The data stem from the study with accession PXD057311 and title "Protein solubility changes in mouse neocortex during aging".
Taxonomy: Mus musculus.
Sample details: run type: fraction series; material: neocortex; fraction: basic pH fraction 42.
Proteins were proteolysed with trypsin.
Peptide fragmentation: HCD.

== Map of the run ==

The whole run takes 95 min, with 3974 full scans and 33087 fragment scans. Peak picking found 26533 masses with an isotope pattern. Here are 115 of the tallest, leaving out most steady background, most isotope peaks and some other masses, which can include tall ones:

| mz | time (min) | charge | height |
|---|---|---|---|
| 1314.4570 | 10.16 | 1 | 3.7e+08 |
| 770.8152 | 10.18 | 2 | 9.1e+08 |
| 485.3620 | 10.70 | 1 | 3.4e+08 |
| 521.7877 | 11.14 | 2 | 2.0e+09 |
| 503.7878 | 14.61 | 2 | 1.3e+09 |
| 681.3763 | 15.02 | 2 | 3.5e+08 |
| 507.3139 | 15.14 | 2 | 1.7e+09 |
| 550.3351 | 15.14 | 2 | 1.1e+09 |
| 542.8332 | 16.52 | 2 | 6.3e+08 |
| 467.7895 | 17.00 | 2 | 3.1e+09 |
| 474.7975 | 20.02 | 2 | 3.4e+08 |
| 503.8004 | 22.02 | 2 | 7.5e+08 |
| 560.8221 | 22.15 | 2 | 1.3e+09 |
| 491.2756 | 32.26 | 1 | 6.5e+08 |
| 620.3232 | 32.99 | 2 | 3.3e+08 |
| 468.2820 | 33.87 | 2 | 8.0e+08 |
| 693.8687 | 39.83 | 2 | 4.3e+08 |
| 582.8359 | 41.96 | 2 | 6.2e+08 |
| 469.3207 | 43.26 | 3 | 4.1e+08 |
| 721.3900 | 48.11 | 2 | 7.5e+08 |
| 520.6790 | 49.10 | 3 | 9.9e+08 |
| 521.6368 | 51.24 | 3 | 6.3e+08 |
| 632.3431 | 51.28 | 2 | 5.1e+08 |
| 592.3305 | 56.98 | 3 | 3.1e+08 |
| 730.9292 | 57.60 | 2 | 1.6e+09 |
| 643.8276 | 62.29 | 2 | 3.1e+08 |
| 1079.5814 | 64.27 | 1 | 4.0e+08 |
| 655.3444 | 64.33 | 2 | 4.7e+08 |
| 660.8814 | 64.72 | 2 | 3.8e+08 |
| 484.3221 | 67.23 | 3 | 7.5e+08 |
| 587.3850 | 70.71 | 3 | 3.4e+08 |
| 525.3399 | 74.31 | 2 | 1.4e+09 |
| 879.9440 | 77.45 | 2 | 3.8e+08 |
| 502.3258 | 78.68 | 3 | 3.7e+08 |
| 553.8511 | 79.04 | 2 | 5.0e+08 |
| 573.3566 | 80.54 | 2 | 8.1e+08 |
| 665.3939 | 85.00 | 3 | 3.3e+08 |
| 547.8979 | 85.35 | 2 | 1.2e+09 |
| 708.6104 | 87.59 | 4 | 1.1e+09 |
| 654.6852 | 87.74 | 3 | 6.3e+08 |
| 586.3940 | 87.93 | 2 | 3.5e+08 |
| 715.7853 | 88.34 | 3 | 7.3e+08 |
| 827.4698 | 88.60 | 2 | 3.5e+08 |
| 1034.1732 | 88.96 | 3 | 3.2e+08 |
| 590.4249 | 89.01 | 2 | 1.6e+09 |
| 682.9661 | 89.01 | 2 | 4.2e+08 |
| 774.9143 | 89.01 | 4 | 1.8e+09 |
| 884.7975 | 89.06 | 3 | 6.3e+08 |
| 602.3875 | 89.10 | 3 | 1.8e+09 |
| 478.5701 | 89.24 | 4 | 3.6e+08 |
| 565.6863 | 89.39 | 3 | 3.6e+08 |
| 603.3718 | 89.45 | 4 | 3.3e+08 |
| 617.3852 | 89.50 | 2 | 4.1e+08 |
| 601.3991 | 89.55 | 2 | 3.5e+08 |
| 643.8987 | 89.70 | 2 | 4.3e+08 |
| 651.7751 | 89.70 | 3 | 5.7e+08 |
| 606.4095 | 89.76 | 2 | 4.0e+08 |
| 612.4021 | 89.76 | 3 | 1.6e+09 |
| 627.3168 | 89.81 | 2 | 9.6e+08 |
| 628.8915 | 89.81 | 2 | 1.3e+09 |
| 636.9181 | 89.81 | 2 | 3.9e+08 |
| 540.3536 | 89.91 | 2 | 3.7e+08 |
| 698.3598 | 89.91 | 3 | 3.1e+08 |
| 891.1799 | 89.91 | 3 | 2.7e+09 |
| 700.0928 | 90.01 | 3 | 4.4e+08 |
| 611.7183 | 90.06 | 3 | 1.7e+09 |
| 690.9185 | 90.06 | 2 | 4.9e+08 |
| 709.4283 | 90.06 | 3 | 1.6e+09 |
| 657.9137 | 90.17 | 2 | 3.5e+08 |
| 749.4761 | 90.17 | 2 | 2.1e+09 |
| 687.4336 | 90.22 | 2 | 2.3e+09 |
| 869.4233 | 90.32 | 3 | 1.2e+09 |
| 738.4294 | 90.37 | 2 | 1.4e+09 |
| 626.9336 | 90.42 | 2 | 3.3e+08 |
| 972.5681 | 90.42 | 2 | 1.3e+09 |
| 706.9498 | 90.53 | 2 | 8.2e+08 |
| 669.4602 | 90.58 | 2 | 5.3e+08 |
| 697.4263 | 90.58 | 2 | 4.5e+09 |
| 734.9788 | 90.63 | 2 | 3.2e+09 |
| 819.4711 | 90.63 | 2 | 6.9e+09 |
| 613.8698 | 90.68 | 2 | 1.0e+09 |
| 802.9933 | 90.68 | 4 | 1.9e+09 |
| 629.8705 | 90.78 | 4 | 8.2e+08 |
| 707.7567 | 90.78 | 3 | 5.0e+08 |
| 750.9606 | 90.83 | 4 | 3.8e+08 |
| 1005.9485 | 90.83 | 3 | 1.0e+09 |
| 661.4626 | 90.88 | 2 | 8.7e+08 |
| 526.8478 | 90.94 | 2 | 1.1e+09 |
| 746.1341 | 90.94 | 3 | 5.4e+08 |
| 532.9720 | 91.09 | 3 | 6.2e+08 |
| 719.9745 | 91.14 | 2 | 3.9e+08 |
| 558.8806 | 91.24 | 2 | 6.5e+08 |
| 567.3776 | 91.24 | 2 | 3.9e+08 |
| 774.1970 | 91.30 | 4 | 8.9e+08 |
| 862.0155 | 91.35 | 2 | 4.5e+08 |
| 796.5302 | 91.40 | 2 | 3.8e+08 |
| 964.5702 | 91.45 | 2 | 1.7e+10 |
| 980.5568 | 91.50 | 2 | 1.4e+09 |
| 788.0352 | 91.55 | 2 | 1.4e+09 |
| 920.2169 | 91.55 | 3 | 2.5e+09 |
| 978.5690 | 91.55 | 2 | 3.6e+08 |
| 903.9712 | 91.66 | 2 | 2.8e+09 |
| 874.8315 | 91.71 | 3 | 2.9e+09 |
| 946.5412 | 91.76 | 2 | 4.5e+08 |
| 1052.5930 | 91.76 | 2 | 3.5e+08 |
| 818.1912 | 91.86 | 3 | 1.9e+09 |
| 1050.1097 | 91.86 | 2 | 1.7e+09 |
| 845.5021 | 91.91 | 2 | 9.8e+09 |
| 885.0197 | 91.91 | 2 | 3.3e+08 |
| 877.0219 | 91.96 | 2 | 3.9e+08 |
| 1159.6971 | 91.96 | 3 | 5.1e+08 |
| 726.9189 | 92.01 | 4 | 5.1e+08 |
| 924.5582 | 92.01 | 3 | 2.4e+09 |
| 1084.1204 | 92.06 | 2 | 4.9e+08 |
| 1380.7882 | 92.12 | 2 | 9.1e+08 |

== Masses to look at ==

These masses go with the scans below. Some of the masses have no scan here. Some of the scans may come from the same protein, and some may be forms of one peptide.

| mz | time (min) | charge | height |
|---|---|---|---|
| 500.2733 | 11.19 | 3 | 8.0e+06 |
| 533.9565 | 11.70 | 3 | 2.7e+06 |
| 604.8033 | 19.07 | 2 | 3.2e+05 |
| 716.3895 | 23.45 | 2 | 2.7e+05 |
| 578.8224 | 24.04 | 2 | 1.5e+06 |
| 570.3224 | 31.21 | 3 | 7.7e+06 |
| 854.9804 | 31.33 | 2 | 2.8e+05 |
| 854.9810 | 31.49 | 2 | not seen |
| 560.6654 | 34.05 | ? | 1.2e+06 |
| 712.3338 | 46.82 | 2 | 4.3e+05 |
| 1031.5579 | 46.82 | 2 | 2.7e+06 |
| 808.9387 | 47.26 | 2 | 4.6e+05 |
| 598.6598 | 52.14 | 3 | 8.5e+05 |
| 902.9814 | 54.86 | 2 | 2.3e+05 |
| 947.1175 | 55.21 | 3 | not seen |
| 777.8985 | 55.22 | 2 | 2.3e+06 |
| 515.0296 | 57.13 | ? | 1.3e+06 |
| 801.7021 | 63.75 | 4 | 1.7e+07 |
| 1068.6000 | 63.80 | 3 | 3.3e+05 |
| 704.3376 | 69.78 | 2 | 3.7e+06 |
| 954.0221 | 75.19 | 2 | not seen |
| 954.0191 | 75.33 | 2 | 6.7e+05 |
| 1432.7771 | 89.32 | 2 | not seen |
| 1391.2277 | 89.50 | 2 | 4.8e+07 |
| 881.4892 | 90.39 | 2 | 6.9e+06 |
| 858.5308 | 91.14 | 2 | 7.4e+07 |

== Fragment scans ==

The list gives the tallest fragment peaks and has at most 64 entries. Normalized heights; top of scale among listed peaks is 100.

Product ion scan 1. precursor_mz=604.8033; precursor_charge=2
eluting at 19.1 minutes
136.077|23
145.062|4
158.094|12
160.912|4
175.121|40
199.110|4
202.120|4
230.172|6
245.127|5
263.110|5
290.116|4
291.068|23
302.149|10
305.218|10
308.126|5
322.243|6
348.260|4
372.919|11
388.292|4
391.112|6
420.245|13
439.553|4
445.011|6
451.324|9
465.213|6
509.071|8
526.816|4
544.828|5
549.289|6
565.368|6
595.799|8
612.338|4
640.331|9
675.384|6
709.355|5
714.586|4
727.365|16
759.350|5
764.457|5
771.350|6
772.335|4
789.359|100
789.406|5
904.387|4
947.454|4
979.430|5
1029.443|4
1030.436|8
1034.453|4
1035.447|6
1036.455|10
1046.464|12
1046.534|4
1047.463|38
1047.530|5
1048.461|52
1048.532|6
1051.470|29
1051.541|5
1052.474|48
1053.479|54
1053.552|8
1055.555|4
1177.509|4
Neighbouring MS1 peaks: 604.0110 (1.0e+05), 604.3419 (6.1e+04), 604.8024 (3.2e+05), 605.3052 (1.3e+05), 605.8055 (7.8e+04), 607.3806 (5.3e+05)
Assignments:
m/z 175.121: y(1)
m/z 789.359: y(7)
m/z 420.245: b(1)
m/z 640.331: b(3)
m/z 727.365: b(4)
m/z 947.454: b(6)
m/z 158.094: y(1)-NH3
m/z 245.127: y(2)-NH3
m/z 302.149: y(3)-NH3
m/z 465.213: y(4)-NH3
m/z 771.350: y(7)-H2O
m/z 772.335: y(7)-NH3
m/z 709.355: b(4)-H2O
m/z 612.338: a(3)
m/z 595.799: precursor-H2O++
m/z 290.116: internal-GYS-H2O
m/z 308.126: internal-GYS
m/z 136.077: immonium Y
m/z 305.218: tag ion
What it could be:
- [+304.2071]-DGYSYGSR (prob. 99%)
Protein: Serine/arginine-rich splicing factor 6 (Srsf6, Q3TWW8)

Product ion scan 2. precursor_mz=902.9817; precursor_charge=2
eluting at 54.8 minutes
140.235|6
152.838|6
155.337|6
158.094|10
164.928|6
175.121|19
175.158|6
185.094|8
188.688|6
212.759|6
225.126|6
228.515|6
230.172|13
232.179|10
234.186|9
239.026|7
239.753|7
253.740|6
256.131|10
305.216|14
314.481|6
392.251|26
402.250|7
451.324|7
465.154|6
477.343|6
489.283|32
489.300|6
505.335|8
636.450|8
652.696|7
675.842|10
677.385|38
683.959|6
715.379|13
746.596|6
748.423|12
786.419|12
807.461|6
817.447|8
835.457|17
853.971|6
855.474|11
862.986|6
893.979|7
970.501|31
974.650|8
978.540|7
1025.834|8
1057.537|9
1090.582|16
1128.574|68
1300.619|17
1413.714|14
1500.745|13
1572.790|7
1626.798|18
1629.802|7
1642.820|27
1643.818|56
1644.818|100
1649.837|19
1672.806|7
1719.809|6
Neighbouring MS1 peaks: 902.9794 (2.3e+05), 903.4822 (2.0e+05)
Assignments:
m/z 175.121: y(1)
m/z 402.250: y(4)
m/z 489.283: y(5)
m/z 715.379: y(7)
m/z 786.419: y(8)
m/z 970.501: y(10)
m/z 1057.537: y(11)
m/z 1128.574: y(12)
m/z 1300.619: y(14)
m/z 1413.714: y(15)
m/z 392.251: b(1)
m/z 505.335: b(2)
m/z 677.385: b(4)
m/z 748.423: b(5)
m/z 835.457: b(6)
m/z 1090.582: b(9)
m/z 158.094: y(1)-NH3
m/z 817.447: b(6)-H2O
m/z 477.343: a(2)
m/z 807.461: a(6)
m/z 893.979: precursor-H2O++
m/z 185.094: internal-SP
m/z 256.131: internal-ASP
m/z 305.216: tag ion
What it could be:
- [+304.2071]-SLGDASPSAPESVGAR (prob. 99%)
Protein: Dapper homolog 3 (Dact3, Q0PHV7)

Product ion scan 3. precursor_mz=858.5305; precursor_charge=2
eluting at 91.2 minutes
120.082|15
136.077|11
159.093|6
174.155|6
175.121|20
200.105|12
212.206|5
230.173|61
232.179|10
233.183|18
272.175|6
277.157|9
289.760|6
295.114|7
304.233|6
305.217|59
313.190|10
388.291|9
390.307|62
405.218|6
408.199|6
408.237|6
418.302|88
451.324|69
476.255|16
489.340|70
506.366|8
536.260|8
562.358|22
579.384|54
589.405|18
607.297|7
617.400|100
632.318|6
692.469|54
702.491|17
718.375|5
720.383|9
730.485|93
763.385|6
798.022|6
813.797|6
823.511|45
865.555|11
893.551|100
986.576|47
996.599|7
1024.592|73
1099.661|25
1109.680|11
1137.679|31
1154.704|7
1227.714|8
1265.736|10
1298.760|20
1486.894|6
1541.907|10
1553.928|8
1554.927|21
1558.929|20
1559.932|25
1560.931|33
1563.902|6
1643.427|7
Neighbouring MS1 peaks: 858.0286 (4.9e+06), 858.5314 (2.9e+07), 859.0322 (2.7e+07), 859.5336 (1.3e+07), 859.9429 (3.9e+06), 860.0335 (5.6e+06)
Assignments:
m/z 451.324: y(1)
m/z 579.384: y(2)
m/z 692.469: y(3)
m/z 823.511: y(4)
m/z 986.576: y(5)
m/z 1099.661: y(6)
m/z 1227.714: y(7)
m/z 1298.760: y(8)
m/z 418.302: b(1)
m/z 489.340: b(2)
m/z 617.400: b(3)
m/z 730.485: b(4)
m/z 893.551: b(5)
m/z 1024.592: b(6)
m/z 1137.679: b(7)
m/z 1265.736: b(8)
m/z 562.358: y(2)-NH3
m/z 390.307: a(1)
m/z 589.405: a(3)
m/z 702.491: a(4)
m/z 865.555: a(5)
m/z 996.599: a(6)
m/z 1109.680: a(7)
m/z 200.105: internal-AQ
m/z 277.157: internal-LY
m/z 295.114: internal-YM
m/z 313.190: internal-AQL
m/z 405.218: internal-QLY
m/z 408.199: internal-LYM
m/z 476.255: internal-AQLY
m/z 536.260: internal-QLYM
m/z 136.077: immonium Y
m/z 305.217: tag ion
What it could be:
- [+304.2071]-IAQLYMIQK[+304.2071] (prob. 99%)
Protein: Membrane-associated phosphatidylinositol transfer protein 2 (Pitpnm2, Q6ZPQ6)

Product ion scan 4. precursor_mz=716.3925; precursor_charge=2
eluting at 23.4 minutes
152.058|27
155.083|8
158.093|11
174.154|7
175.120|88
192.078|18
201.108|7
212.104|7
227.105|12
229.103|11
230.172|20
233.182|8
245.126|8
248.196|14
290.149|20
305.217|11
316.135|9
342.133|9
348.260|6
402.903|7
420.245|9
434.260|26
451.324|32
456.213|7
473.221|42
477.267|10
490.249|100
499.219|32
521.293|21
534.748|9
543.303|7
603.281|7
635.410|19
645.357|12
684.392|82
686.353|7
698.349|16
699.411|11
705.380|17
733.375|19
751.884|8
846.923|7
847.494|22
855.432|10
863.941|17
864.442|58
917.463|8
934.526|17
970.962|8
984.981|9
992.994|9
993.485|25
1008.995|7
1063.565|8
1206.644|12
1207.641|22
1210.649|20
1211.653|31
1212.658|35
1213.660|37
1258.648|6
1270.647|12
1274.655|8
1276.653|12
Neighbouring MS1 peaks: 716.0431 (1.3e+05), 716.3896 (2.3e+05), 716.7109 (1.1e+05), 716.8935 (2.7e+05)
Assignments:
m/z 451.324: y(1)
m/z 699.411: y(3)
m/z 434.260: b(1)
m/z 521.293: b(2)
m/z 733.375: b(4)
m/z 635.410: y(3)-CH4SO
m/z 847.494: y(5)-CH4SO
m/z 934.526: y(6)-CH4SO
m/z 917.463: b(6)-CH4SO
m/z 705.380: a(4)
m/z 684.392: precursor-CH4SO++
m/z 305.217: tag ion
What it could be:
- [+304.2071]-ESPDM[+15.9949]TK[+304.2071] (prob. 90%)
Protein: Nucleolysin TIAR (Tial1, P70318)

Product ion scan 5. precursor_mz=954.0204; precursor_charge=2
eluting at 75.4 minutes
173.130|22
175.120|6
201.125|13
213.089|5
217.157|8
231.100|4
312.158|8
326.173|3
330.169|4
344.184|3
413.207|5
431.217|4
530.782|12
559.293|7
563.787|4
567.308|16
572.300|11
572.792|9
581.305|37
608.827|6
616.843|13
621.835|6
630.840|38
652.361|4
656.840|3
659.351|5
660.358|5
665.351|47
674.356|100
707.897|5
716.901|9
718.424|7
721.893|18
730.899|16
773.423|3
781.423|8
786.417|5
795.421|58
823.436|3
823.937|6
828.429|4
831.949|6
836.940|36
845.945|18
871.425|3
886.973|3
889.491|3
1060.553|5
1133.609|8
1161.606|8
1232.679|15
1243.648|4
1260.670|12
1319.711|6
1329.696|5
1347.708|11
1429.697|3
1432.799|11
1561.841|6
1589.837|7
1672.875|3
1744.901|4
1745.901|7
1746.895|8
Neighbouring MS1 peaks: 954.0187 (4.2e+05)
Assignments:
m/z 217.157: y(2)
m/z 718.424: b(3)
m/z 889.491: b(5)
m/z 1060.553: b(7)
m/z 530.782: b(7)++
m/z 1161.606: b(8)
m/z 581.305: b(8)++
m/z 1260.670: b(9)
m/z 630.840: b(9)++
m/z 1347.708: b(10)
m/z 674.356: b(10)++
m/z 730.899: b(11)++
m/z 1589.837: b(12)
m/z 795.421: b(12)++
m/z 845.945: b(13)++
m/z 1429.697: y(14)-NH3
m/z 572.300: b(8)-H2O++
m/z 572.792: b(8)-NH3++
m/z 1243.648: b(9)-NH3
m/z 621.835: b(9)-H2O++
m/z 1329.696: b(10)-H2O
m/z 665.351: b(10)-H2O++
m/z 721.893: b(11)-H2O++
m/z 786.417: b(12)-H2O++
m/z 1672.875: b(13)-H2O
m/z 836.940: b(13)-H2O++
m/z 886.973: b(14)-NH3++
m/z 1133.609: a(8)
m/z 1232.679: a(9)
m/z 1319.711: a(10)
m/z 1561.841: a(12)
m/z 173.130: internal-TV-CO
m/z 201.125: internal-TV
m/z 213.089: internal-ET-H2O
m/z 231.100: internal-ET
m/z 312.158: internal-SIE-H2O
m/z 326.173: internal-IET-H2O
m/z 330.169: internal-SIE
m/z 344.184: internal-IET
m/z 431.217: internal-SIET
What it could be:
- [+304.2071]-RQEGNGNTVSIETVV (prob. 99%)
Protein: Proto-oncogene Mas (Mas1, P30554)

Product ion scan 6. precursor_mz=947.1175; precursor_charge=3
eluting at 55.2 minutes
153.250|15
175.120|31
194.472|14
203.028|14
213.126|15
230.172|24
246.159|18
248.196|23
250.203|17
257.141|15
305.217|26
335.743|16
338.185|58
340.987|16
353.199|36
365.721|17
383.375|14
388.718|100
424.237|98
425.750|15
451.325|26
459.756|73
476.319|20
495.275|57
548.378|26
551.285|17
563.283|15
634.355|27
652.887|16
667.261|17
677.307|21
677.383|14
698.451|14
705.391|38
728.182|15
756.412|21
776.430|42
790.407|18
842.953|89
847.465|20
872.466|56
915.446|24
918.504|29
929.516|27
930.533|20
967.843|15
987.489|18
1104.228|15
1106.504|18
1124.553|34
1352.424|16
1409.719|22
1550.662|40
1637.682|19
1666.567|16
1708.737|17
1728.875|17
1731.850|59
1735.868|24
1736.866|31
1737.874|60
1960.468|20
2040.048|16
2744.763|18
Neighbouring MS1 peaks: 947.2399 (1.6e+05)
Assignments:
m/z 175.120: y(1)
m/z 338.185: y(2)
m/z 677.307: y(5)
m/z 1106.504: y(9)
m/z 1550.662: y(15)
m/z 1637.682: y(16)
m/z 1708.737: y(17)
m/z 634.355: b(5)
m/z 705.391: b(6)
m/z 776.430: b(7)
m/z 847.465: b(8)
m/z 918.504: b(9)
m/z 305.217: tag ion
What it could be:
- [+304.2071]-GGGSAAAAAAAAASGGAGSDNSVEHSDYR (prob. 90%)
Protein: Pre-B-cell leukemia transcription factor 1 (Pbx1, P41778)

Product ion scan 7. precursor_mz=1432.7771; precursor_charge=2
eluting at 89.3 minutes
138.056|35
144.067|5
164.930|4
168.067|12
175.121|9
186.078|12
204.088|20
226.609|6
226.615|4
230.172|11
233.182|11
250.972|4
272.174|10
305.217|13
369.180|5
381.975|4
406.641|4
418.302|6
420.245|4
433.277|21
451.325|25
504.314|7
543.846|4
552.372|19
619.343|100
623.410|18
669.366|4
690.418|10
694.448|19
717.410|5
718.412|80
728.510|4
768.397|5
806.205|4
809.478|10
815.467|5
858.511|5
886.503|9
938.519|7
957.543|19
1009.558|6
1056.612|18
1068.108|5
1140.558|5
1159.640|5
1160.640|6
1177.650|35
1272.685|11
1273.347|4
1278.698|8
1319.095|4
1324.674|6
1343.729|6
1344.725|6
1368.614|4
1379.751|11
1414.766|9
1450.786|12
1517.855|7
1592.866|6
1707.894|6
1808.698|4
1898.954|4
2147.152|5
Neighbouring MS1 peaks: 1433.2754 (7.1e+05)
Assignments:
m/z 451.325: y(1)
m/z 552.372: y(2)
m/z 623.410: y(3)
m/z 694.448: y(4)
m/z 809.478: y(5)
m/z 938.519: y(6)
m/z 1009.558: y(7)
m/z 1177.650: y(9)
m/z 1278.698: y(10)
m/z 1379.751: y(11)
m/z 1450.786: y(12)
m/z 1592.866: y(14)
m/z 1707.894: y(15)
m/z 2147.152: y(20)
m/z 433.277: b(1)
m/z 504.314: b(2)
m/z 619.343: b(3)
m/z 718.412: b(4)
m/z 815.467: b(5)
m/z 886.503: b(6)
m/z 957.543: b(7)
m/z 1056.612: b(8)
m/z 1272.685: b(10)
m/z 1343.729: b(11)
m/z 1414.766: b(12)
m/z 1159.640: y(9)-H2O
m/z 690.418: a(4)
m/z 858.511: a(6)
m/z 369.180: internal-PAAE
m/z 305.217: tag ion
m/z 1160.640: y(9)-H2O isotope
m/z 1344.725: b(11) isotope
What it could be:
- [+304.2071]-QADVPAAVTDAAATTPAAEDAATK[+304.2071] (prob. 99%)
Protein: Neuromodulin (Gap43, P06837)

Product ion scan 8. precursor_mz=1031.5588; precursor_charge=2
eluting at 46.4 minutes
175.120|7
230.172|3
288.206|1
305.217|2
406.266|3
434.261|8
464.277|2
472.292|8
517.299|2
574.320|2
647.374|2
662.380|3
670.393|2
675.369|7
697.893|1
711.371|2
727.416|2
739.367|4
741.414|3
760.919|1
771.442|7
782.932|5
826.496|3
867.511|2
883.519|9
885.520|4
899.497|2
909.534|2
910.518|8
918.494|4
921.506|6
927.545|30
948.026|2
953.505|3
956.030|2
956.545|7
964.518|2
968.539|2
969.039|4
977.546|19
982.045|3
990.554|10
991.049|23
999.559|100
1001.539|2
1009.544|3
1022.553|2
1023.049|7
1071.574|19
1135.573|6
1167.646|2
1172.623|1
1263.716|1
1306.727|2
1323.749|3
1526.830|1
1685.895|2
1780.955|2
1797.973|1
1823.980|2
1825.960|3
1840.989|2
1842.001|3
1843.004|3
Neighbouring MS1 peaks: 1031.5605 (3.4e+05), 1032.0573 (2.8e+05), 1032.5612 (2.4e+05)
Assignments:
m/z 175.120: y(1)
m/z 472.292: y(4)
m/z 826.496: y(7)
m/z 927.545: y(8)
m/z 464.277: y(8)++
m/z 1323.749: y(12)
m/z 662.380: y(12)++
m/z 741.414: y(14)++
m/z 434.261: b(1)
m/z 739.367: b(4)
m/z 1135.573: b(8)
m/z 909.534: y(8)-H2O
m/z 910.518: y(8)-NH3
m/z 1306.727: y(12)-NH3
m/z 517.299: b(2)-CH4SO
m/z 574.320: b(3)-CH4SO
m/z 675.369: b(4)-CH4SO
m/z 956.545: b(7)-CH4SO
m/z 1071.574: b(8)-CH4SO
m/z 1172.623: b(9)-CH4SO
m/z 1526.830: b(12)-CH4SO
m/z 406.266: a(1)
m/z 711.371: a(4)
m/z 999.559: precursor-CH4SO++
m/z 1022.553: precursor-H2O++
m/z 1023.049: precursor-NH3++
m/z 305.217: tag ion
What it could be:
- [+304.2071]-EM[+15.9949]GTPLADTPTRPVTR (prob. 90%)
Protein: Dihydropyrimidinase-related protein 5 (Dpysl5, Q9EQF6)

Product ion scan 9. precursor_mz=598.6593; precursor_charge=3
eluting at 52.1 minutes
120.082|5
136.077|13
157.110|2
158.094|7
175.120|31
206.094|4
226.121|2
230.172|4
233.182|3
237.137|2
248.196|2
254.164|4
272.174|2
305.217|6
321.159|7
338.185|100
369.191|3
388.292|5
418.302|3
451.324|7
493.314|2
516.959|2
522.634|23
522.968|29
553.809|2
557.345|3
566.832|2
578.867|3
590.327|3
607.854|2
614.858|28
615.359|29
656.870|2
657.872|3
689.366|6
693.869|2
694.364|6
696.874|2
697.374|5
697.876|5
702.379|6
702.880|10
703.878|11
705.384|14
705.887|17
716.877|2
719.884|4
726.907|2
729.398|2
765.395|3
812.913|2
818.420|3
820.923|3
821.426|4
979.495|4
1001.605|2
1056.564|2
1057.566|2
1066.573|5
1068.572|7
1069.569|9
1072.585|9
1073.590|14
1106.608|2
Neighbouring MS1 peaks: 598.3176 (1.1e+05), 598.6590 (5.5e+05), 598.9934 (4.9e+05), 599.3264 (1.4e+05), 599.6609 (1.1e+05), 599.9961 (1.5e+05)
Assignments:
m/z 175.120: y(1)
m/z 338.185: y(2)
m/z 694.364: y(5)
m/z 765.395: y(6)
m/z 656.870: y(8)++
m/z 522.634: y(10)+++
m/z 157.110: y(1)-H2O
m/z 158.094: y(1)-NH3
m/z 321.159: y(2)-NH3
m/z 719.884: b(10)-H2O++
m/z 369.191: internal-DPR
m/z 136.077: immonium Y
m/z 305.217: tag ion
m/z 522.968: y(10)+++ isotope
What it could be:
- [+42.0106]-ADPRDK[+304.2071]ALQDYR (prob. 90%)
Protein: 26S proteasome regulatory subunit 10B (Psmc6, P62334)

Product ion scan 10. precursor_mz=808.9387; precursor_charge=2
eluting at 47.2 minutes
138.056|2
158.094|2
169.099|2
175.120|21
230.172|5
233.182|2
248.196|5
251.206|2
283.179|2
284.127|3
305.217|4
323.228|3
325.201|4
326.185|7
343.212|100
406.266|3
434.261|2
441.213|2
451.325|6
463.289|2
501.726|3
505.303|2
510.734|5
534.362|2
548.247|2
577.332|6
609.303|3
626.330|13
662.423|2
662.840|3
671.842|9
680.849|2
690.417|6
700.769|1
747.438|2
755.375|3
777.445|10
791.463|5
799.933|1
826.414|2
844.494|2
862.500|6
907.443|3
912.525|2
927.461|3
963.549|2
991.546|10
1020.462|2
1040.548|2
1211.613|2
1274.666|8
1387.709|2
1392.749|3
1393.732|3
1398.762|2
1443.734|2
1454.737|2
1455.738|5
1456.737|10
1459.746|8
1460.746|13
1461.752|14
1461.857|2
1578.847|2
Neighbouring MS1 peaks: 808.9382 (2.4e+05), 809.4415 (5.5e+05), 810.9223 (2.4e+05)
Assignments:
m/z 175.120: y(1)
m/z 343.212: y(3)
m/z 626.330: y(6)
m/z 755.375: y(7)
m/z 826.414: y(8)
m/z 927.461: y(9)
m/z 1040.548: y(10)
m/z 1211.613: y(12)
m/z 406.266: b(1)
m/z 463.289: b(2)
m/z 577.332: b(3)
m/z 690.417: b(4)
m/z 791.463: b(5)
m/z 862.500: b(6)
m/z 991.546: b(7)
m/z 1274.666: b(10)
m/z 158.094: y(1)-NH3
m/z 325.201: y(3)-H2O
m/z 326.185: y(3)-NH3
m/z 441.213: y(4)-NH3
m/z 609.303: y(6)-NH3
m/z 844.494: b(6)-H2O
m/z 662.423: a(4)
m/z 963.549: a(7)
m/z 799.933: precursor-H2O++
m/z 169.099: internal-PA
m/z 284.127: internal-PAD
m/z 305.217: tag ion
What it could be:
- [+304.2071]-TGNLTAEPADPAR (prob. 99%)
Protein: Codanin-1 (Cdan1, Q8CC12)

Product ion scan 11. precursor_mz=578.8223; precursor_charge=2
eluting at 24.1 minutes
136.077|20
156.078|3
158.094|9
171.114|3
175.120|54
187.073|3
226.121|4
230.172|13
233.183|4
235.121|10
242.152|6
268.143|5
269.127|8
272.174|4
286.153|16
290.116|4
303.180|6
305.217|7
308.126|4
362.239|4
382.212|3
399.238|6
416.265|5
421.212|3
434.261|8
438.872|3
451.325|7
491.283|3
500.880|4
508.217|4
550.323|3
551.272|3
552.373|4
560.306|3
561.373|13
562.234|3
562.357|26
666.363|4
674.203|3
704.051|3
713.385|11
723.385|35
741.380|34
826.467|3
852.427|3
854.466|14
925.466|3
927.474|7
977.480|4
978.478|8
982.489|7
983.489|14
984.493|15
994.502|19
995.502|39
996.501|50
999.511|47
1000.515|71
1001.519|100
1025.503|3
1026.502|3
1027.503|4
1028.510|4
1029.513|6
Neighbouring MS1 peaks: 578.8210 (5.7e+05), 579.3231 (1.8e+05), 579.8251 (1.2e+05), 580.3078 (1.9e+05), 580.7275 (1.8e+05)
Assignments:
m/z 175.120: y(1)
m/z 303.180: y(2)
m/z 416.265: y(3)
m/z 666.363: y(5)
m/z 723.385: y(6)
m/z 434.261: b(1)
m/z 491.283: b(2)
m/z 741.380: b(4)
m/z 854.466: b(5)
m/z 158.094: y(1)-NH3
m/z 286.153: y(2)-NH3
m/z 399.238: y(3)-NH3
m/z 560.306: b(3)-H2O
m/z 550.323: a(3)
m/z 713.385: a(4)
m/z 826.467: a(5)
m/z 290.116: internal-GSY-H2O
m/z 308.126: internal-GSY
m/z 421.212: internal-GSYI
m/z 136.077: immonium Y
m/z 305.217: tag ion
What it could be:
- [+304.2071]-EGSYIQR (prob. 99%)
Protein: General vesicular transport factor p115 (Uso1, Q9Z1Z0)

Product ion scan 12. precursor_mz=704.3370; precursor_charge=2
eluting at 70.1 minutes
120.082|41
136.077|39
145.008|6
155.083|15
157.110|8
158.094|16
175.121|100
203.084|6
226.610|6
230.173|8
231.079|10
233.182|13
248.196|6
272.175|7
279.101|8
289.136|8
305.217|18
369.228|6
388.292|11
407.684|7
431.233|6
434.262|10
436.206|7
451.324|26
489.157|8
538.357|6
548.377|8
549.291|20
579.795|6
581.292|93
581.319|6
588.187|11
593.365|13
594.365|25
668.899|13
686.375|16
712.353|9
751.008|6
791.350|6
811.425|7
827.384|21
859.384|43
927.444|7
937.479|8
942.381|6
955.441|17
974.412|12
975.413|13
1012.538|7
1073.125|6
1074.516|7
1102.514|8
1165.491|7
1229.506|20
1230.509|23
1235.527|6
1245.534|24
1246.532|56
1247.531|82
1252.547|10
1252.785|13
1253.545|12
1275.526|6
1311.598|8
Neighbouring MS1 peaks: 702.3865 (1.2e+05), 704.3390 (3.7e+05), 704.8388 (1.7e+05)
Assignments:
m/z 175.121: y(1)
m/z 581.292: y(4)
m/z 859.384: y(6)
m/z 974.412: y(7)
m/z 434.262: b(1)
m/z 549.291: b(2)
m/z 712.353: b(3)
m/z 827.384: b(4)
m/z 955.441: b(5)
m/z 1102.514: b(6)
m/z 157.110: y(1)-H2O
m/z 158.094: y(1)-NH3
m/z 289.136: y(2)-NH3
m/z 436.206: y(3)-NH3
m/z 927.444: a(5)
m/z 1074.516: a(6)
m/z 279.101: internal-DY
m/z 120.082: immonium F
m/z 136.077: immonium Y
m/z 305.217: tag ion
m/z 975.413: y(7) isotope
What it could be:
- [+304.2071]-EDYDQFMR (prob. 99%)
Protein: Prickle-like protein 2 (Prickle2, Q80Y24)

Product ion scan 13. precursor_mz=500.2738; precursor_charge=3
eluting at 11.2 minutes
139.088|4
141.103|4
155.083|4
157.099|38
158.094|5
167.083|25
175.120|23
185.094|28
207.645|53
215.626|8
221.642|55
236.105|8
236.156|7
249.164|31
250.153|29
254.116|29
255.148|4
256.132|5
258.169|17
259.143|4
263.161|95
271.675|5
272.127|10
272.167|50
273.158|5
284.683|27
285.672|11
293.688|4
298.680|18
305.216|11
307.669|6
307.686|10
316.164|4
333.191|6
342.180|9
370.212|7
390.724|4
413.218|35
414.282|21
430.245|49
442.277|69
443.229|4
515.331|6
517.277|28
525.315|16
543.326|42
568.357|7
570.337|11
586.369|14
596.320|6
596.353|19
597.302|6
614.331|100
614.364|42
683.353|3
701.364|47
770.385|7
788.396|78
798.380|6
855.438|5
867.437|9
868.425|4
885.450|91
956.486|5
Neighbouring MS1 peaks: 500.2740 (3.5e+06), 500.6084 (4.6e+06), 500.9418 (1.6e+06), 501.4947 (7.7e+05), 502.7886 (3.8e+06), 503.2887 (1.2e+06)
Assignments:
m/z 175.120: y(1)
m/z 333.191: y(3)
m/z 430.245: y(4)
m/z 215.626: y(4)++
m/z 517.277: y(5)
m/z 259.143: y(5)++
m/z 614.331: y(6)
m/z 307.669: y(6)++
m/z 701.364: y(7)
m/z 788.396: y(8)
m/z 885.450: y(9)
m/z 443.229: y(9)++
m/z 956.486: y(10)
m/z 442.277: b(1)
m/z 221.642: b(1)++
m/z 543.326: b(2)
m/z 272.167: b(2)++
m/z 614.364: b(3)
m/z 307.686: b(3)++
m/z 158.094: y(1)-NH3
m/z 316.164: y(3)-NH3
m/z 413.218: y(4)-NH3
m/z 596.320: y(6)-H2O
m/z 597.302: y(6)-NH3
m/z 683.353: y(7)-H2O
m/z 342.180: y(7)-H2O++
m/z 770.385: y(8)-H2O
m/z 867.437: y(9)-H2O
m/z 868.425: y(9)-NH3
m/z 525.315: b(2)-H2O
m/z 263.161: b(2)-H2O++
m/z 596.353: b(3)-H2O
m/z 298.680: b(3)-H2O++
m/z 390.724: b(5)-H2O++
m/z 414.282: a(1)
m/z 515.331: a(2)
m/z 586.369: a(3)
m/z 155.083: internal-PG
m/z 157.099: internal-PS-CO
m/z 167.083: internal-PS-H2O
m/z 185.094: internal-PS
m/z 254.116: internal-PSS-H2O
m/z 256.132: internal-APS
m/z 272.127: internal-PSS
m/z 305.216: tag ion
What it could be:
- [+304.2071]-HTAPSSPSPGTR (prob. 99%)
Protein: Transforming growth factor-beta receptor-associated protein 1 (Tgfbrap1, Q3UR70)

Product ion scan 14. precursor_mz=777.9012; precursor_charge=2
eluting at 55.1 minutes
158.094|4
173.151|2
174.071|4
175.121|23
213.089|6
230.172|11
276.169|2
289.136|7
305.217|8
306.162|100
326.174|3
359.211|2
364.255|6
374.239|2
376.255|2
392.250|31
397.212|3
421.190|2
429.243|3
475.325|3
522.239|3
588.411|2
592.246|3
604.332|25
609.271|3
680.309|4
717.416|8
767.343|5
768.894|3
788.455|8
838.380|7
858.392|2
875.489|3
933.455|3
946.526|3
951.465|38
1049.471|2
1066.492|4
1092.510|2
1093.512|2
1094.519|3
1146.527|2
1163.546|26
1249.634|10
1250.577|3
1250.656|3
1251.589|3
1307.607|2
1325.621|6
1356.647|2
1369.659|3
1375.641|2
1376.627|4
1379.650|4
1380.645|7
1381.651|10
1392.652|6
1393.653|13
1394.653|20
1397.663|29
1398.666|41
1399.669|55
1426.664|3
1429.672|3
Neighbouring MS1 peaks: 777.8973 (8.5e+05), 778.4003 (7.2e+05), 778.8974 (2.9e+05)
Assignments:
m/z 175.121: y(1)
m/z 306.162: y(2)
m/z 421.190: y(3)
m/z 522.239: y(4)
m/z 609.271: y(5)
m/z 680.309: y(6)
m/z 767.343: y(7)
m/z 838.380: y(8)
m/z 951.465: y(9)
m/z 1066.492: y(10)
m/z 1163.546: y(11)
m/z 392.250: b(1)
m/z 604.332: b(3)
m/z 717.416: b(4)
m/z 788.455: b(5)
m/z 875.489: b(6)
m/z 946.526: b(7)
m/z 1249.634: b(10)
m/z 158.094: y(1)-NH3
m/z 289.136: y(2)-NH3
m/z 592.246: y(5)-NH3
m/z 933.455: y(9)-H2O
m/z 1049.471: y(10)-NH3
m/z 1146.527: y(11)-NH3
m/z 364.255: a(1)
m/z 768.894: precursor-H2O++
m/z 213.089: internal-PD
m/z 326.174: internal-PDI
m/z 397.212: internal-PDIA
m/z 305.217: tag ion
What it could be:
- [+304.2071]-SPDIASASTDMR (prob. 99%)
Protein: Cordon-bleu protein-like 1 (Cobll1, Q3UMF0)

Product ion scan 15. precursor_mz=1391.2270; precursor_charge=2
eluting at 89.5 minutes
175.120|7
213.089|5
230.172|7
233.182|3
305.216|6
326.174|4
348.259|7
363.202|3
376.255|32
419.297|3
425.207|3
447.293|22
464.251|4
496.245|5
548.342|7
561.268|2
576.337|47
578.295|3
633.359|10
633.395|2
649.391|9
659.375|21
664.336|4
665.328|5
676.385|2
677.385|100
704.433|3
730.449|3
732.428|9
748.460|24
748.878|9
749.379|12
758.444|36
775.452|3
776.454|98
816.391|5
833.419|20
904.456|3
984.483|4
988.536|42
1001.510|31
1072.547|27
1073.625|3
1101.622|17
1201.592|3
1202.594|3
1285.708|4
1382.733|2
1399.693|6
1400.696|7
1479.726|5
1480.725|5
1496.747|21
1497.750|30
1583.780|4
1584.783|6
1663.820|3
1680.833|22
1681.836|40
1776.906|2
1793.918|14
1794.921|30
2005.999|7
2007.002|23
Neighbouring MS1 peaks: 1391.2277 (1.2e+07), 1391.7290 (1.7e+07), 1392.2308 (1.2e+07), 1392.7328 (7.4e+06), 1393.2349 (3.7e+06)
Assignments:
m/z 175.120: y(1)
m/z 363.202: y(3)
m/z 464.251: y(4)
m/z 578.295: y(5)
m/z 665.328: y(6)
m/z 833.419: y(8)
m/z 904.456: y(9)
m/z 1001.510: y(10)
m/z 1072.547: y(11)
m/z 1201.592: y(12)
m/z 1399.693: y(14)
m/z 1496.747: y(15)
m/z 748.878: y(15)++
m/z 1583.780: y(16)
m/z 1680.833: y(17)
m/z 1793.918: y(18)
m/z 2005.999: y(20)
m/z 376.255: b(1)
m/z 447.293: b(2)
m/z 576.337: b(3)
m/z 677.385: b(4)
m/z 776.454: b(5)
m/z 988.536: b(7)
m/z 1101.622: b(8)
m/z 1285.708: b(10)
m/z 561.268: y(5)-NH3
m/z 816.391: y(8)-NH3
m/z 984.483: y(10)-NH3
m/z 1479.726: y(15)-NH3
m/z 1663.820: y(17)-NH3
m/z 1776.906: y(18)-NH3
m/z 659.375: b(4)-H2O
m/z 758.444: b(5)-H2O
m/z 348.259: a(1)
m/z 419.297: a(2)
m/z 548.342: a(3)
m/z 649.391: a(4)
m/z 748.460: a(5)
m/z 1073.625: a(8)
m/z 213.089: internal-PD
m/z 326.174: internal-PDL
m/z 425.207: internal-PPTE
m/z 496.245: internal-PPTEA
m/z 305.216: tag ion
m/z 749.379: y(15)++ isotope
m/z 1202.594: y(12) isotope
m/z 1400.696: y(14) isotope
m/z 1480.725: y(15)-NH3 isotope
m/z 1497.750: y(15) isotope
m/z 1584.783: y(16) isotope
m/z 1681.836: y(17) isotope
m/z 1794.921: y(18) isotope
What it could be:
- [+304.2071]-AAETVPDLPSPPTEAPAPASNTSTR (prob. 99%)
Protein: TOM1-like protein 2 (Tom1l2, Q5SRX1)

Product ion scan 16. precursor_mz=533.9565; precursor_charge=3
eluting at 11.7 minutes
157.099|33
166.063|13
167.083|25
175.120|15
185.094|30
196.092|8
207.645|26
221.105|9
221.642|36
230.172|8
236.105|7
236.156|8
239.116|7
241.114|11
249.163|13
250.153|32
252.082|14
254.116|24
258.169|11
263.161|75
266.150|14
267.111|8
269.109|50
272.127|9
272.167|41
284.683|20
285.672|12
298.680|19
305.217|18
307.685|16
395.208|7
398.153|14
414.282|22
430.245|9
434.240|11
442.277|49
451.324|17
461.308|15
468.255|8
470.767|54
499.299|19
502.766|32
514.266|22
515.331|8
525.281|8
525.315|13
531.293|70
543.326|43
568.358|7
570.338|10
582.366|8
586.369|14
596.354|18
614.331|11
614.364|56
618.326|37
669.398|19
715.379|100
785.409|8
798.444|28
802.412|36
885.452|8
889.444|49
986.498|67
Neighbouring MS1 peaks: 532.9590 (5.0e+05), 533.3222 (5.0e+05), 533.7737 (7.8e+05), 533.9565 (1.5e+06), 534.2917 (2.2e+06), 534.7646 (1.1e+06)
Compared with scan 13, the neutral mass is about 101.05 Da heavier. The peaks in common include scan 13's b(1), b(1)++, b(2), b(2)++, b(3) and b(3)++. Shifted by that mass, divided by the ion's charge: that scan's y(3) to 434.240 (y(4) here), y(4) to 531.293 (y(5) here), y(4)++ to 266.150 (y(5)++ here), y(5) to 618.326 (y(6) here), y(6) to 715.379 (y(7) here).
Assignments:
m/z 434.240: y(4)
m/z 531.293: y(5)
m/z 266.150: y(5)++
m/z 618.326: y(6)
m/z 715.379: y(7)
m/z 802.412: y(8)
m/z 889.444: y(9)
m/z 986.498: y(10)
m/z 442.277: b(1)
m/z 221.642: b(1)++
m/z 543.326: b(2)
m/z 272.167: b(2)++
m/z 614.364: b(3)
m/z 307.685: b(3)++
m/z 798.444: b(5)
m/z 514.266: y(5)-NH3
m/z 525.315: b(2)-H2O
m/z 263.161: b(2)-H2O++
m/z 596.354: b(3)-H2O
m/z 298.680: b(3)-H2O++
m/z 414.282: a(1)
m/z 515.331: a(2)
m/z 586.369: a(3)
m/z 157.099: internal-PS-CO
m/z 167.083: internal-PS-H2O
m/z 185.094: internal-PS
m/z 254.116: internal-PSS-H2O
m/z 272.127: internal-PSS
m/z 305.217: tag ion
What it could be:
- [+304.2071]-HTAPSSPSPGTRT (prob. 99%)
Protein: Transforming growth factor-beta receptor-associated protein 1 (Tgfbrap1, Q3UR70)

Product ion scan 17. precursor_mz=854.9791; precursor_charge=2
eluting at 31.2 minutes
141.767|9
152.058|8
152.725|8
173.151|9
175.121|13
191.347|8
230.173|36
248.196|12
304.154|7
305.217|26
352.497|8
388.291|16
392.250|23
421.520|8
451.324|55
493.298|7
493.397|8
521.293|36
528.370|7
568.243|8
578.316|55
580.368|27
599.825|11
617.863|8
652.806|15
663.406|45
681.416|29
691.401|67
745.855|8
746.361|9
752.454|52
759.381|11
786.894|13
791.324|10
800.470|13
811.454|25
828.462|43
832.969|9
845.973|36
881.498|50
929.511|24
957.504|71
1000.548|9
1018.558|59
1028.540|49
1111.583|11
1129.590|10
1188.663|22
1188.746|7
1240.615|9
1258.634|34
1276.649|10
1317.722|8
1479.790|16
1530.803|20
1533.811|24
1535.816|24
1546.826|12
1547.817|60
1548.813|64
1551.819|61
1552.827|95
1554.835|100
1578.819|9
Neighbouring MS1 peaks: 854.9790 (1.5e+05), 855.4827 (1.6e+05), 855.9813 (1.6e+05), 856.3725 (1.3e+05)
Assignments:
m/z 451.324: y(1)
m/z 580.368: y(2)
m/z 681.416: y(3)
m/z 752.454: y(4)
m/z 881.498: y(5)
m/z 1018.558: y(6)
m/z 1188.663: y(8)
m/z 392.250: b(1)
m/z 521.293: b(2)
m/z 578.316: b(3)
m/z 691.401: b(4)
m/z 828.462: b(5)
m/z 957.504: b(6)
m/z 1028.540: b(7)
m/z 1129.590: b(8)
m/z 1258.634: b(9)
m/z 663.406: y(3)-H2O
m/z 1000.548: y(6)-H2O
m/z 1111.583: b(8)-H2O
m/z 1240.615: b(9)-H2O
m/z 493.298: a(2)
m/z 800.470: a(5)
m/z 929.511: a(6)
m/z 845.973: precursor-H2O++
m/z 305.217: tag ion
What it could be:
- [+304.2071]-SEGIHEATEK[+304.2071] (prob. 99%)
Protein: Solute carrier family 15 member 2 (Slc15a2, Q9ES07)

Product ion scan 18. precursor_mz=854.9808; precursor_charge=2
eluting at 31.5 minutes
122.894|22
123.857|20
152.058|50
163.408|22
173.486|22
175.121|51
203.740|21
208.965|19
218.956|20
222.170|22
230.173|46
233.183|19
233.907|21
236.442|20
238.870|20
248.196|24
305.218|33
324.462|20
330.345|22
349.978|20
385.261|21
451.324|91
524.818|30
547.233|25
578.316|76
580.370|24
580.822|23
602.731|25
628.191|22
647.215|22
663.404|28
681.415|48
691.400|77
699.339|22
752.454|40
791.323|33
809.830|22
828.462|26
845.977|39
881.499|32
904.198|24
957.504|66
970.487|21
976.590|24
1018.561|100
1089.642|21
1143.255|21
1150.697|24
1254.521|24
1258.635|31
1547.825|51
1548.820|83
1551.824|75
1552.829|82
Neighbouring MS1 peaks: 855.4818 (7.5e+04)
The same precursor as scan 17 and at about the same time. Recurring here: that scan's b(6), b(9), y(1), y(2), y(3), y(4), y(5) and y(6).
Assignments:
m/z 451.324: y(1)
m/z 580.370: y(2)
m/z 681.415: y(3)
m/z 752.454: y(4)
m/z 881.499: y(5)
m/z 1018.561: y(6)
m/z 578.316: b(3)
m/z 691.400: b(4)
m/z 828.462: b(5)
m/z 957.504: b(6)
m/z 1258.635: b(9)
m/z 663.404: y(3)-H2O
m/z 845.977: precursor-H2O++
m/z 305.218: tag ion
What it could be:
- [+304.2071]-SEGIHEATEK[+304.2071] (prob. 99%)
Protein: Solute carrier family 15 member 2 (Slc15a2, Q9ES07)

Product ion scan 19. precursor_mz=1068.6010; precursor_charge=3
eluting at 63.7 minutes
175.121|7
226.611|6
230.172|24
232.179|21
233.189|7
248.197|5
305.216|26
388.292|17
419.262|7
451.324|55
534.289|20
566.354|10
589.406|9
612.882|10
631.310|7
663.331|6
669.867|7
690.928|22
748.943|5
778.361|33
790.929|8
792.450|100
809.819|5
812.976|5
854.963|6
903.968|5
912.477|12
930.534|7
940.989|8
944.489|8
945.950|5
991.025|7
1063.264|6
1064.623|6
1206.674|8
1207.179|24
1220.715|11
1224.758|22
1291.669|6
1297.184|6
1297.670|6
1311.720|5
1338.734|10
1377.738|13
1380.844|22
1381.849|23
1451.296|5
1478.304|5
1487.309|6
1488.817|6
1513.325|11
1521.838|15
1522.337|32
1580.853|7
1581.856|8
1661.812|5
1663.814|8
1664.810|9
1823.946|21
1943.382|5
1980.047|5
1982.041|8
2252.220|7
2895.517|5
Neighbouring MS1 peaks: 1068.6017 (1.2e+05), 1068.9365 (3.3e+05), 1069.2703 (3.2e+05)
Assignments:
m/z 451.324: y(1)
m/z 566.354: y(2)
m/z 792.450: y(4)
m/z 1224.758: y(5)
m/z 612.882: y(5)++
m/z 1380.844: y(7)
m/z 690.928: y(7)++
m/z 419.262: b(1)
m/z 534.289: b(2)
m/z 663.331: b(3)
m/z 778.361: b(4)
m/z 1338.734: b(6)
m/z 669.867: b(6)++
m/z 1580.853: b(8)
m/z 790.929: b(8)++
m/z 854.963: b(9)++
m/z 1823.946: b(10)
m/z 912.477: b(10)++
m/z 940.989: b(11)++
m/z 1980.047: b(12)
m/z 1206.674: b(13)++
m/z 903.968: b(10)-NH3++
m/z 589.406: internal-GVK[+304.2071]
m/z 305.216: tag ion
m/z 1381.849: y(7) isotope
m/z 1581.856: b(8) isotope
What it could be:
- [+304.2071]-NDEDQK[+304.2071]IEQDGVK[+304.2071]PEDK[+304.2071] (prob. 99%)
Protein: Neuromodulin (Gap43, P06837)

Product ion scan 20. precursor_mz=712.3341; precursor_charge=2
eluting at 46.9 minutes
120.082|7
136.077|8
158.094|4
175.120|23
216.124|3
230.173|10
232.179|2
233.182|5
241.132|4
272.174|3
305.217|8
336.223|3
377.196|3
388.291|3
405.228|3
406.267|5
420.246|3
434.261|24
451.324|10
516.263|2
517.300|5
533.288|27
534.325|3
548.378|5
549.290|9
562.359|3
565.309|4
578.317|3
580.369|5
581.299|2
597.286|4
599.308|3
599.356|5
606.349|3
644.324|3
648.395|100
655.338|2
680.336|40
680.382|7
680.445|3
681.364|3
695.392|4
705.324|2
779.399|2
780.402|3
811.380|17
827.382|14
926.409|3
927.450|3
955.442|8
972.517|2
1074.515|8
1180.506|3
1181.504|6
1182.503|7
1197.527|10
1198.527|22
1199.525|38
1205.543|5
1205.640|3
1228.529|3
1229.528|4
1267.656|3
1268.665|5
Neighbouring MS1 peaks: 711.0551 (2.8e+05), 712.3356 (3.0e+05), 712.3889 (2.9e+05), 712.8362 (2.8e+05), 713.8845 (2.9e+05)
Against scan 12, the neutral mass is about 15.99 Da heavier. Recurring here: that scan's b(1), b(2), b(4), b(5) and y(1). Moved by the same mass: that scan's y(4) to 597.286.
Assignments:
m/z 175.120: y(1)
m/z 597.286: y(4)
m/z 434.261: b(1)
m/z 549.290: b(2)
m/z 827.382: b(4)
m/z 955.442: b(5)
m/z 158.094: y(1)-NH3
m/z 405.228: y(3)-CH4SO
m/z 533.288: y(4)-CH4SO
m/z 811.380: y(6)-CH4SO
m/z 926.409: y(7)-CH4SO
m/z 406.267: a(1)
m/z 927.450: a(5)
m/z 680.336: precursor-CH4SO++
m/z 120.082: immonium F
m/z 136.077: immonium Y
m/z 305.217: tag ion
What it could be:
- [+304.2071]-EDYDQFM[+15.9949]R (prob. 99%)
Protein: Prickle-like protein 2 (Prickle2, Q80Y24)

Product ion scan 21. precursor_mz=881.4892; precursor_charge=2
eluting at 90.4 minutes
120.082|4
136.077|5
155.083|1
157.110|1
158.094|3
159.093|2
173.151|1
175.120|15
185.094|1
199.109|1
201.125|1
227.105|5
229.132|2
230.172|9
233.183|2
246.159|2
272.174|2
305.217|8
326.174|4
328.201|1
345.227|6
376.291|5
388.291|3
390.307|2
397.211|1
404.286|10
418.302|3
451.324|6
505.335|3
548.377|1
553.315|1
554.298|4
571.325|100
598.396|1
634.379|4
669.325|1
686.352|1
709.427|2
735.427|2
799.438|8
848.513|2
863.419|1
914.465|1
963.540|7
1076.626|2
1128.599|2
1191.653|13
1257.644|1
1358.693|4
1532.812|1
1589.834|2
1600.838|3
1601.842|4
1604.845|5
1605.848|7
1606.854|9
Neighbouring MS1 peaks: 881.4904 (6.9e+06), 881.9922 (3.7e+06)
Assignments:
m/z 175.120: y(1)
m/z 246.159: y(2)
m/z 345.227: y(3)
m/z 571.325: y(5)
m/z 686.352: y(6)
m/z 799.438: y(7)
m/z 914.465: y(8)
m/z 1128.599: y(10)
m/z 1257.644: y(11)
m/z 1358.693: y(12)
m/z 404.286: b(1)
m/z 505.335: b(2)
m/z 634.379: b(3)
m/z 735.427: b(4)
m/z 848.513: b(5)
m/z 963.540: b(6)
m/z 1076.626: b(7)
m/z 1191.653: b(8)
m/z 157.110: y(1)-H2O
m/z 158.094: y(1)-NH3
m/z 229.132: y(2)-NH3
m/z 328.201: y(3)-NH3
m/z 553.315: y(5)-H2O
m/z 554.298: y(5)-NH3
m/z 669.325: y(6)-NH3
m/z 376.291: a(1)
m/z 199.109: internal-PE-CO
m/z 227.105: internal-PE
m/z 326.174: internal-LDP
m/z 397.211: internal-PEVA
m/z 305.217: tag ion
What it could be:
- [+304.2071]-VTETLDLDPEVAR (prob. 99%)
Protein: Contactin-associated protein like 5-1 (Cntnap5a, Q0V8T9)

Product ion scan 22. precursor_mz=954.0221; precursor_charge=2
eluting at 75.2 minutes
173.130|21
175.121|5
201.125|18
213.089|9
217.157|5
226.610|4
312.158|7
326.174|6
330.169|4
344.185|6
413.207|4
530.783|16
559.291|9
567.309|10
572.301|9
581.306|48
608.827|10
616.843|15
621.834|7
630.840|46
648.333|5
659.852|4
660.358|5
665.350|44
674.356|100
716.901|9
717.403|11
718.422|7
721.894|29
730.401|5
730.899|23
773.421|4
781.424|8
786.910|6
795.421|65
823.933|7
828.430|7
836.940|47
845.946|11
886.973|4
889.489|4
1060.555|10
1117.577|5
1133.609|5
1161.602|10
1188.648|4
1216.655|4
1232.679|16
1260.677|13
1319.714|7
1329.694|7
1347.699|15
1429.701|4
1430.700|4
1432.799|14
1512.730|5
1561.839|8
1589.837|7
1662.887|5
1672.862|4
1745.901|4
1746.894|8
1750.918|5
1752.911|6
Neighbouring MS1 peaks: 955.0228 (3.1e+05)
Same precursor as scan 5 and at about the same time. Shared peaks include that scan's b(9)++, b(10), b(10)++, b(11)++, b(12), b(12)++, b(13)++ and y(2).
Assignments:
m/z 217.157: y(2)
m/z 718.422: b(3)
m/z 889.489: b(5)
m/z 1060.555: b(7)
m/z 530.783: b(7)++
m/z 1161.602: b(8)
m/z 581.306: b(8)++
m/z 1260.677: b(9)
m/z 630.840: b(9)++
m/z 1347.699: b(10)
m/z 674.356: b(10)++
m/z 730.899: b(11)++
m/z 1589.837: b(12)
m/z 795.421: b(12)++
m/z 845.946: b(13)++
m/z 1429.701: y(14)-NH3
m/z 572.301: b(8)-H2O++
m/z 621.834: b(9)-H2O++
m/z 1329.694: b(10)-H2O
m/z 665.350: b(10)-H2O++
m/z 721.894: b(11)-H2O++
m/z 786.910: b(12)-NH3++
m/z 1672.862: b(13)-H2O
m/z 836.940: b(13)-H2O++
m/z 886.973: b(14)-NH3++
m/z 1133.609: a(8)
m/z 1232.679: a(9)
m/z 1319.714: a(10)
m/z 1561.839: a(12)
m/z 173.130: internal-TV-CO
m/z 201.125: internal-TV
m/z 312.158: internal-SIE-H2O
m/z 326.174: internal-IET-H2O
m/z 330.169: internal-SIE
m/z 344.185: internal-IET
m/z 1430.700: y(14)-NH3 isotope
What it could be:
- [+304.2071]-RQEGNGNTVSIETVV (prob. 99%)
Protein: Proto-oncogene Mas (Mas1, P30554)

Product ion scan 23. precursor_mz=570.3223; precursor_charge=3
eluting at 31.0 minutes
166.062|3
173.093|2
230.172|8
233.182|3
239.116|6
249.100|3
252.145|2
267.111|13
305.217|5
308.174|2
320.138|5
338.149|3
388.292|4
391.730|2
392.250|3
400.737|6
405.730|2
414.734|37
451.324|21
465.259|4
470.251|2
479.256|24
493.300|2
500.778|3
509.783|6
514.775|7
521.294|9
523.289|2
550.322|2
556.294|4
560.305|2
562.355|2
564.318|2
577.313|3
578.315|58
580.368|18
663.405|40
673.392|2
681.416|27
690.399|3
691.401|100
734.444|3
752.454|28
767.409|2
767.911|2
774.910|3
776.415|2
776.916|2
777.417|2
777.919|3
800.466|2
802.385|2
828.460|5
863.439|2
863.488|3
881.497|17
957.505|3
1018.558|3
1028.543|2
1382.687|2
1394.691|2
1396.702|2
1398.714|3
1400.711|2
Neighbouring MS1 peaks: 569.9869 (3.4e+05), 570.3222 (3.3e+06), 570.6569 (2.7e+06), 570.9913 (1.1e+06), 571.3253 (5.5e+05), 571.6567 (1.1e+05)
The same neutral mass as scan 17, in a different charge state and at about the same time. Recurring here: that scan's b(6), b(7), y(1), y(2), y(3), y(4), y(5) and y(6).
Assignments:
m/z 451.324: y(1)
m/z 580.368: y(2)
m/z 681.416: y(3)
m/z 752.454: y(4)
m/z 881.497: y(5)
m/z 1018.558: y(6)
m/z 509.783: y(6)++
m/z 392.250: b(1)
m/z 521.294: b(2)
m/z 578.315: b(3)
m/z 691.401: b(4)
m/z 828.460: b(5)
m/z 414.734: b(5)++
m/z 957.505: b(6)
m/z 479.256: b(6)++
m/z 1028.543: b(7)
m/z 514.775: b(7)++
m/z 562.355: y(2)-H2O
m/z 663.405: y(3)-H2O
m/z 734.444: y(4)-H2O
m/z 863.488: y(5)-H2O
m/z 500.778: y(6)-H2O++
m/z 560.305: b(3)-H2O
m/z 673.392: b(4)-H2O
m/z 405.730: b(5)-H2O++
m/z 470.251: b(6)-H2O++
m/z 556.294: b(8)-H2O++
m/z 493.300: a(2)
m/z 550.322: a(3)
m/z 800.466: a(5)
m/z 564.318: precursor-H2O+++
m/z 173.093: internal-AT
m/z 239.116: internal-HE-CO
m/z 249.100: internal-HE-H2O
m/z 267.111: internal-HE
m/z 308.174: internal-GIH
m/z 320.138: internal-HEA-H2O
m/z 338.149: internal-HEA
m/z 305.217: tag ion
What it could be:
- [+304.2071]-SEGIHEATEK[+304.2071] (prob. 99%)
Protein: Solute carrier family 15 member 2 (Slc15a2, Q9ES07)

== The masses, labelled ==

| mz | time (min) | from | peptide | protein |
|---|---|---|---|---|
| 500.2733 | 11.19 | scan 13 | [+304.2071]-HTAPSSPSPGTR | Tgfbrap1 |
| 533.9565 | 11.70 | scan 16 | [+304.2071]-HTAPSSPSPGTRT | Tgfbrap1 |
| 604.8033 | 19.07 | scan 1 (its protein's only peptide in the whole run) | [+304.2071]-DGYSYGSR | Srsf6 (rests on one peptide) |
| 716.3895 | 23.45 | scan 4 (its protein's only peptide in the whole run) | [+304.2071]-ESPDM[+15.9949]TK[+304.2071] | Tial1 (rests on one peptide) |
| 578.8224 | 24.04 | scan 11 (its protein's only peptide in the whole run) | [+304.2071]-EGSYIQR | Uso1 (rests on one peptide) |
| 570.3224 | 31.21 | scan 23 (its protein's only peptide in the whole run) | [+304.2071]-SEGIHEATEK[+304.2071] | Slc15a2 (rests on one peptide) |
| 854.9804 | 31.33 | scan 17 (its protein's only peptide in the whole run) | [+304.2071]-SEGIHEATEK[+304.2071] | Slc15a2 (rests on one peptide) |
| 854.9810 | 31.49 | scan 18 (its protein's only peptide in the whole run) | [+304.2071]-SEGIHEATEK[+304.2071] | Slc15a2 (rests on one peptide) |
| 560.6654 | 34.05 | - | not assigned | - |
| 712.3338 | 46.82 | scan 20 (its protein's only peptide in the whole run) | [+304.2071]-EDYDQFM[+15.9949]R | Prickle2 (rests on one peptide) |
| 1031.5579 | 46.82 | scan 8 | [+304.2071]-EM[+15.9949]GTPLADTPTRPVTR | Dpysl5 |
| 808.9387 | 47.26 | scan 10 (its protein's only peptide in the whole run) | [+304.2071]-TGNLTAEPADPAR | Cdan1 (rests on one peptide) |
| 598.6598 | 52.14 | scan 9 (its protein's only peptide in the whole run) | [+42.0106]-ADPRDK[+304.2071]ALQDYR | Psmc6 (rests on one peptide) |
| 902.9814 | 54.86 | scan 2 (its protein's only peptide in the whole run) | [+304.2071]-SLGDASPSAPESVGAR | Dact3 (rests on one peptide) |
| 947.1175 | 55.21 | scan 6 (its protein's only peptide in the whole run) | [+304.2071]-GGGSAAAAAAAAASGGAGSDNSVEHSDYR | Pbx1 (rests on one peptide) |
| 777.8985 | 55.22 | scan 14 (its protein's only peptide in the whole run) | [+304.2071]-SPDIASASTDMR | Cobll1 (rests on one peptide) |
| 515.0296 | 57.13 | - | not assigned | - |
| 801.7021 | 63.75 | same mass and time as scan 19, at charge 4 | [+304.2071]-NDEDQK[+304.2071]IEQDGVK[+304.2071]PEDK[+304.2071] | Gap43 |
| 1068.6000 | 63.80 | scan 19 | [+304.2071]-NDEDQK[+304.2071]IEQDGVK[+304.2071]PEDK[+304.2071] | Gap43 |
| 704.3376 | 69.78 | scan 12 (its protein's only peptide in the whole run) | [+304.2071]-EDYDQFMR | Prickle2 (rests on one peptide) |
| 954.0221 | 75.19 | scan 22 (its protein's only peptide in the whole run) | [+304.2071]-RQEGNGNTVSIETVV | Mas1 (rests on one peptide) |
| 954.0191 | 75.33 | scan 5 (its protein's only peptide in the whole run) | [+304.2071]-RQEGNGNTVSIETVV | Mas1 (rests on one peptide) |
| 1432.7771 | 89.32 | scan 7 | [+304.2071]-QADVPAAVTDAAATTPAAEDAATK[+304.2071] | Gap43 |
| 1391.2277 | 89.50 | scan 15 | [+304.2071]-AAETVPDLPSPPTEAPAPASNTSTR | Tom1l2 |
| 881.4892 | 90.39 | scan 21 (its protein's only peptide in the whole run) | [+304.2071]-VTETLDLDPEVAR | Cntnap5a (rests on one peptide) |
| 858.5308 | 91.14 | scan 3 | [+304.2071]-IAQLYMIQK[+304.2071] | Pitpnm2 |

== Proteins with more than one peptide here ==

- Scans 7 and 19: 2 peptides of Neuromodulin (Gap43, P06837). These scans cover residues 14-30 and 158-181 of its 227 residues.
- Scans 13 and 16: 2 peptides of Transforming growth factor-beta receptor-associated protein 1 (Tgfbrap1, Q3UR70). These scans cover residues 848-860 of its 860 residues.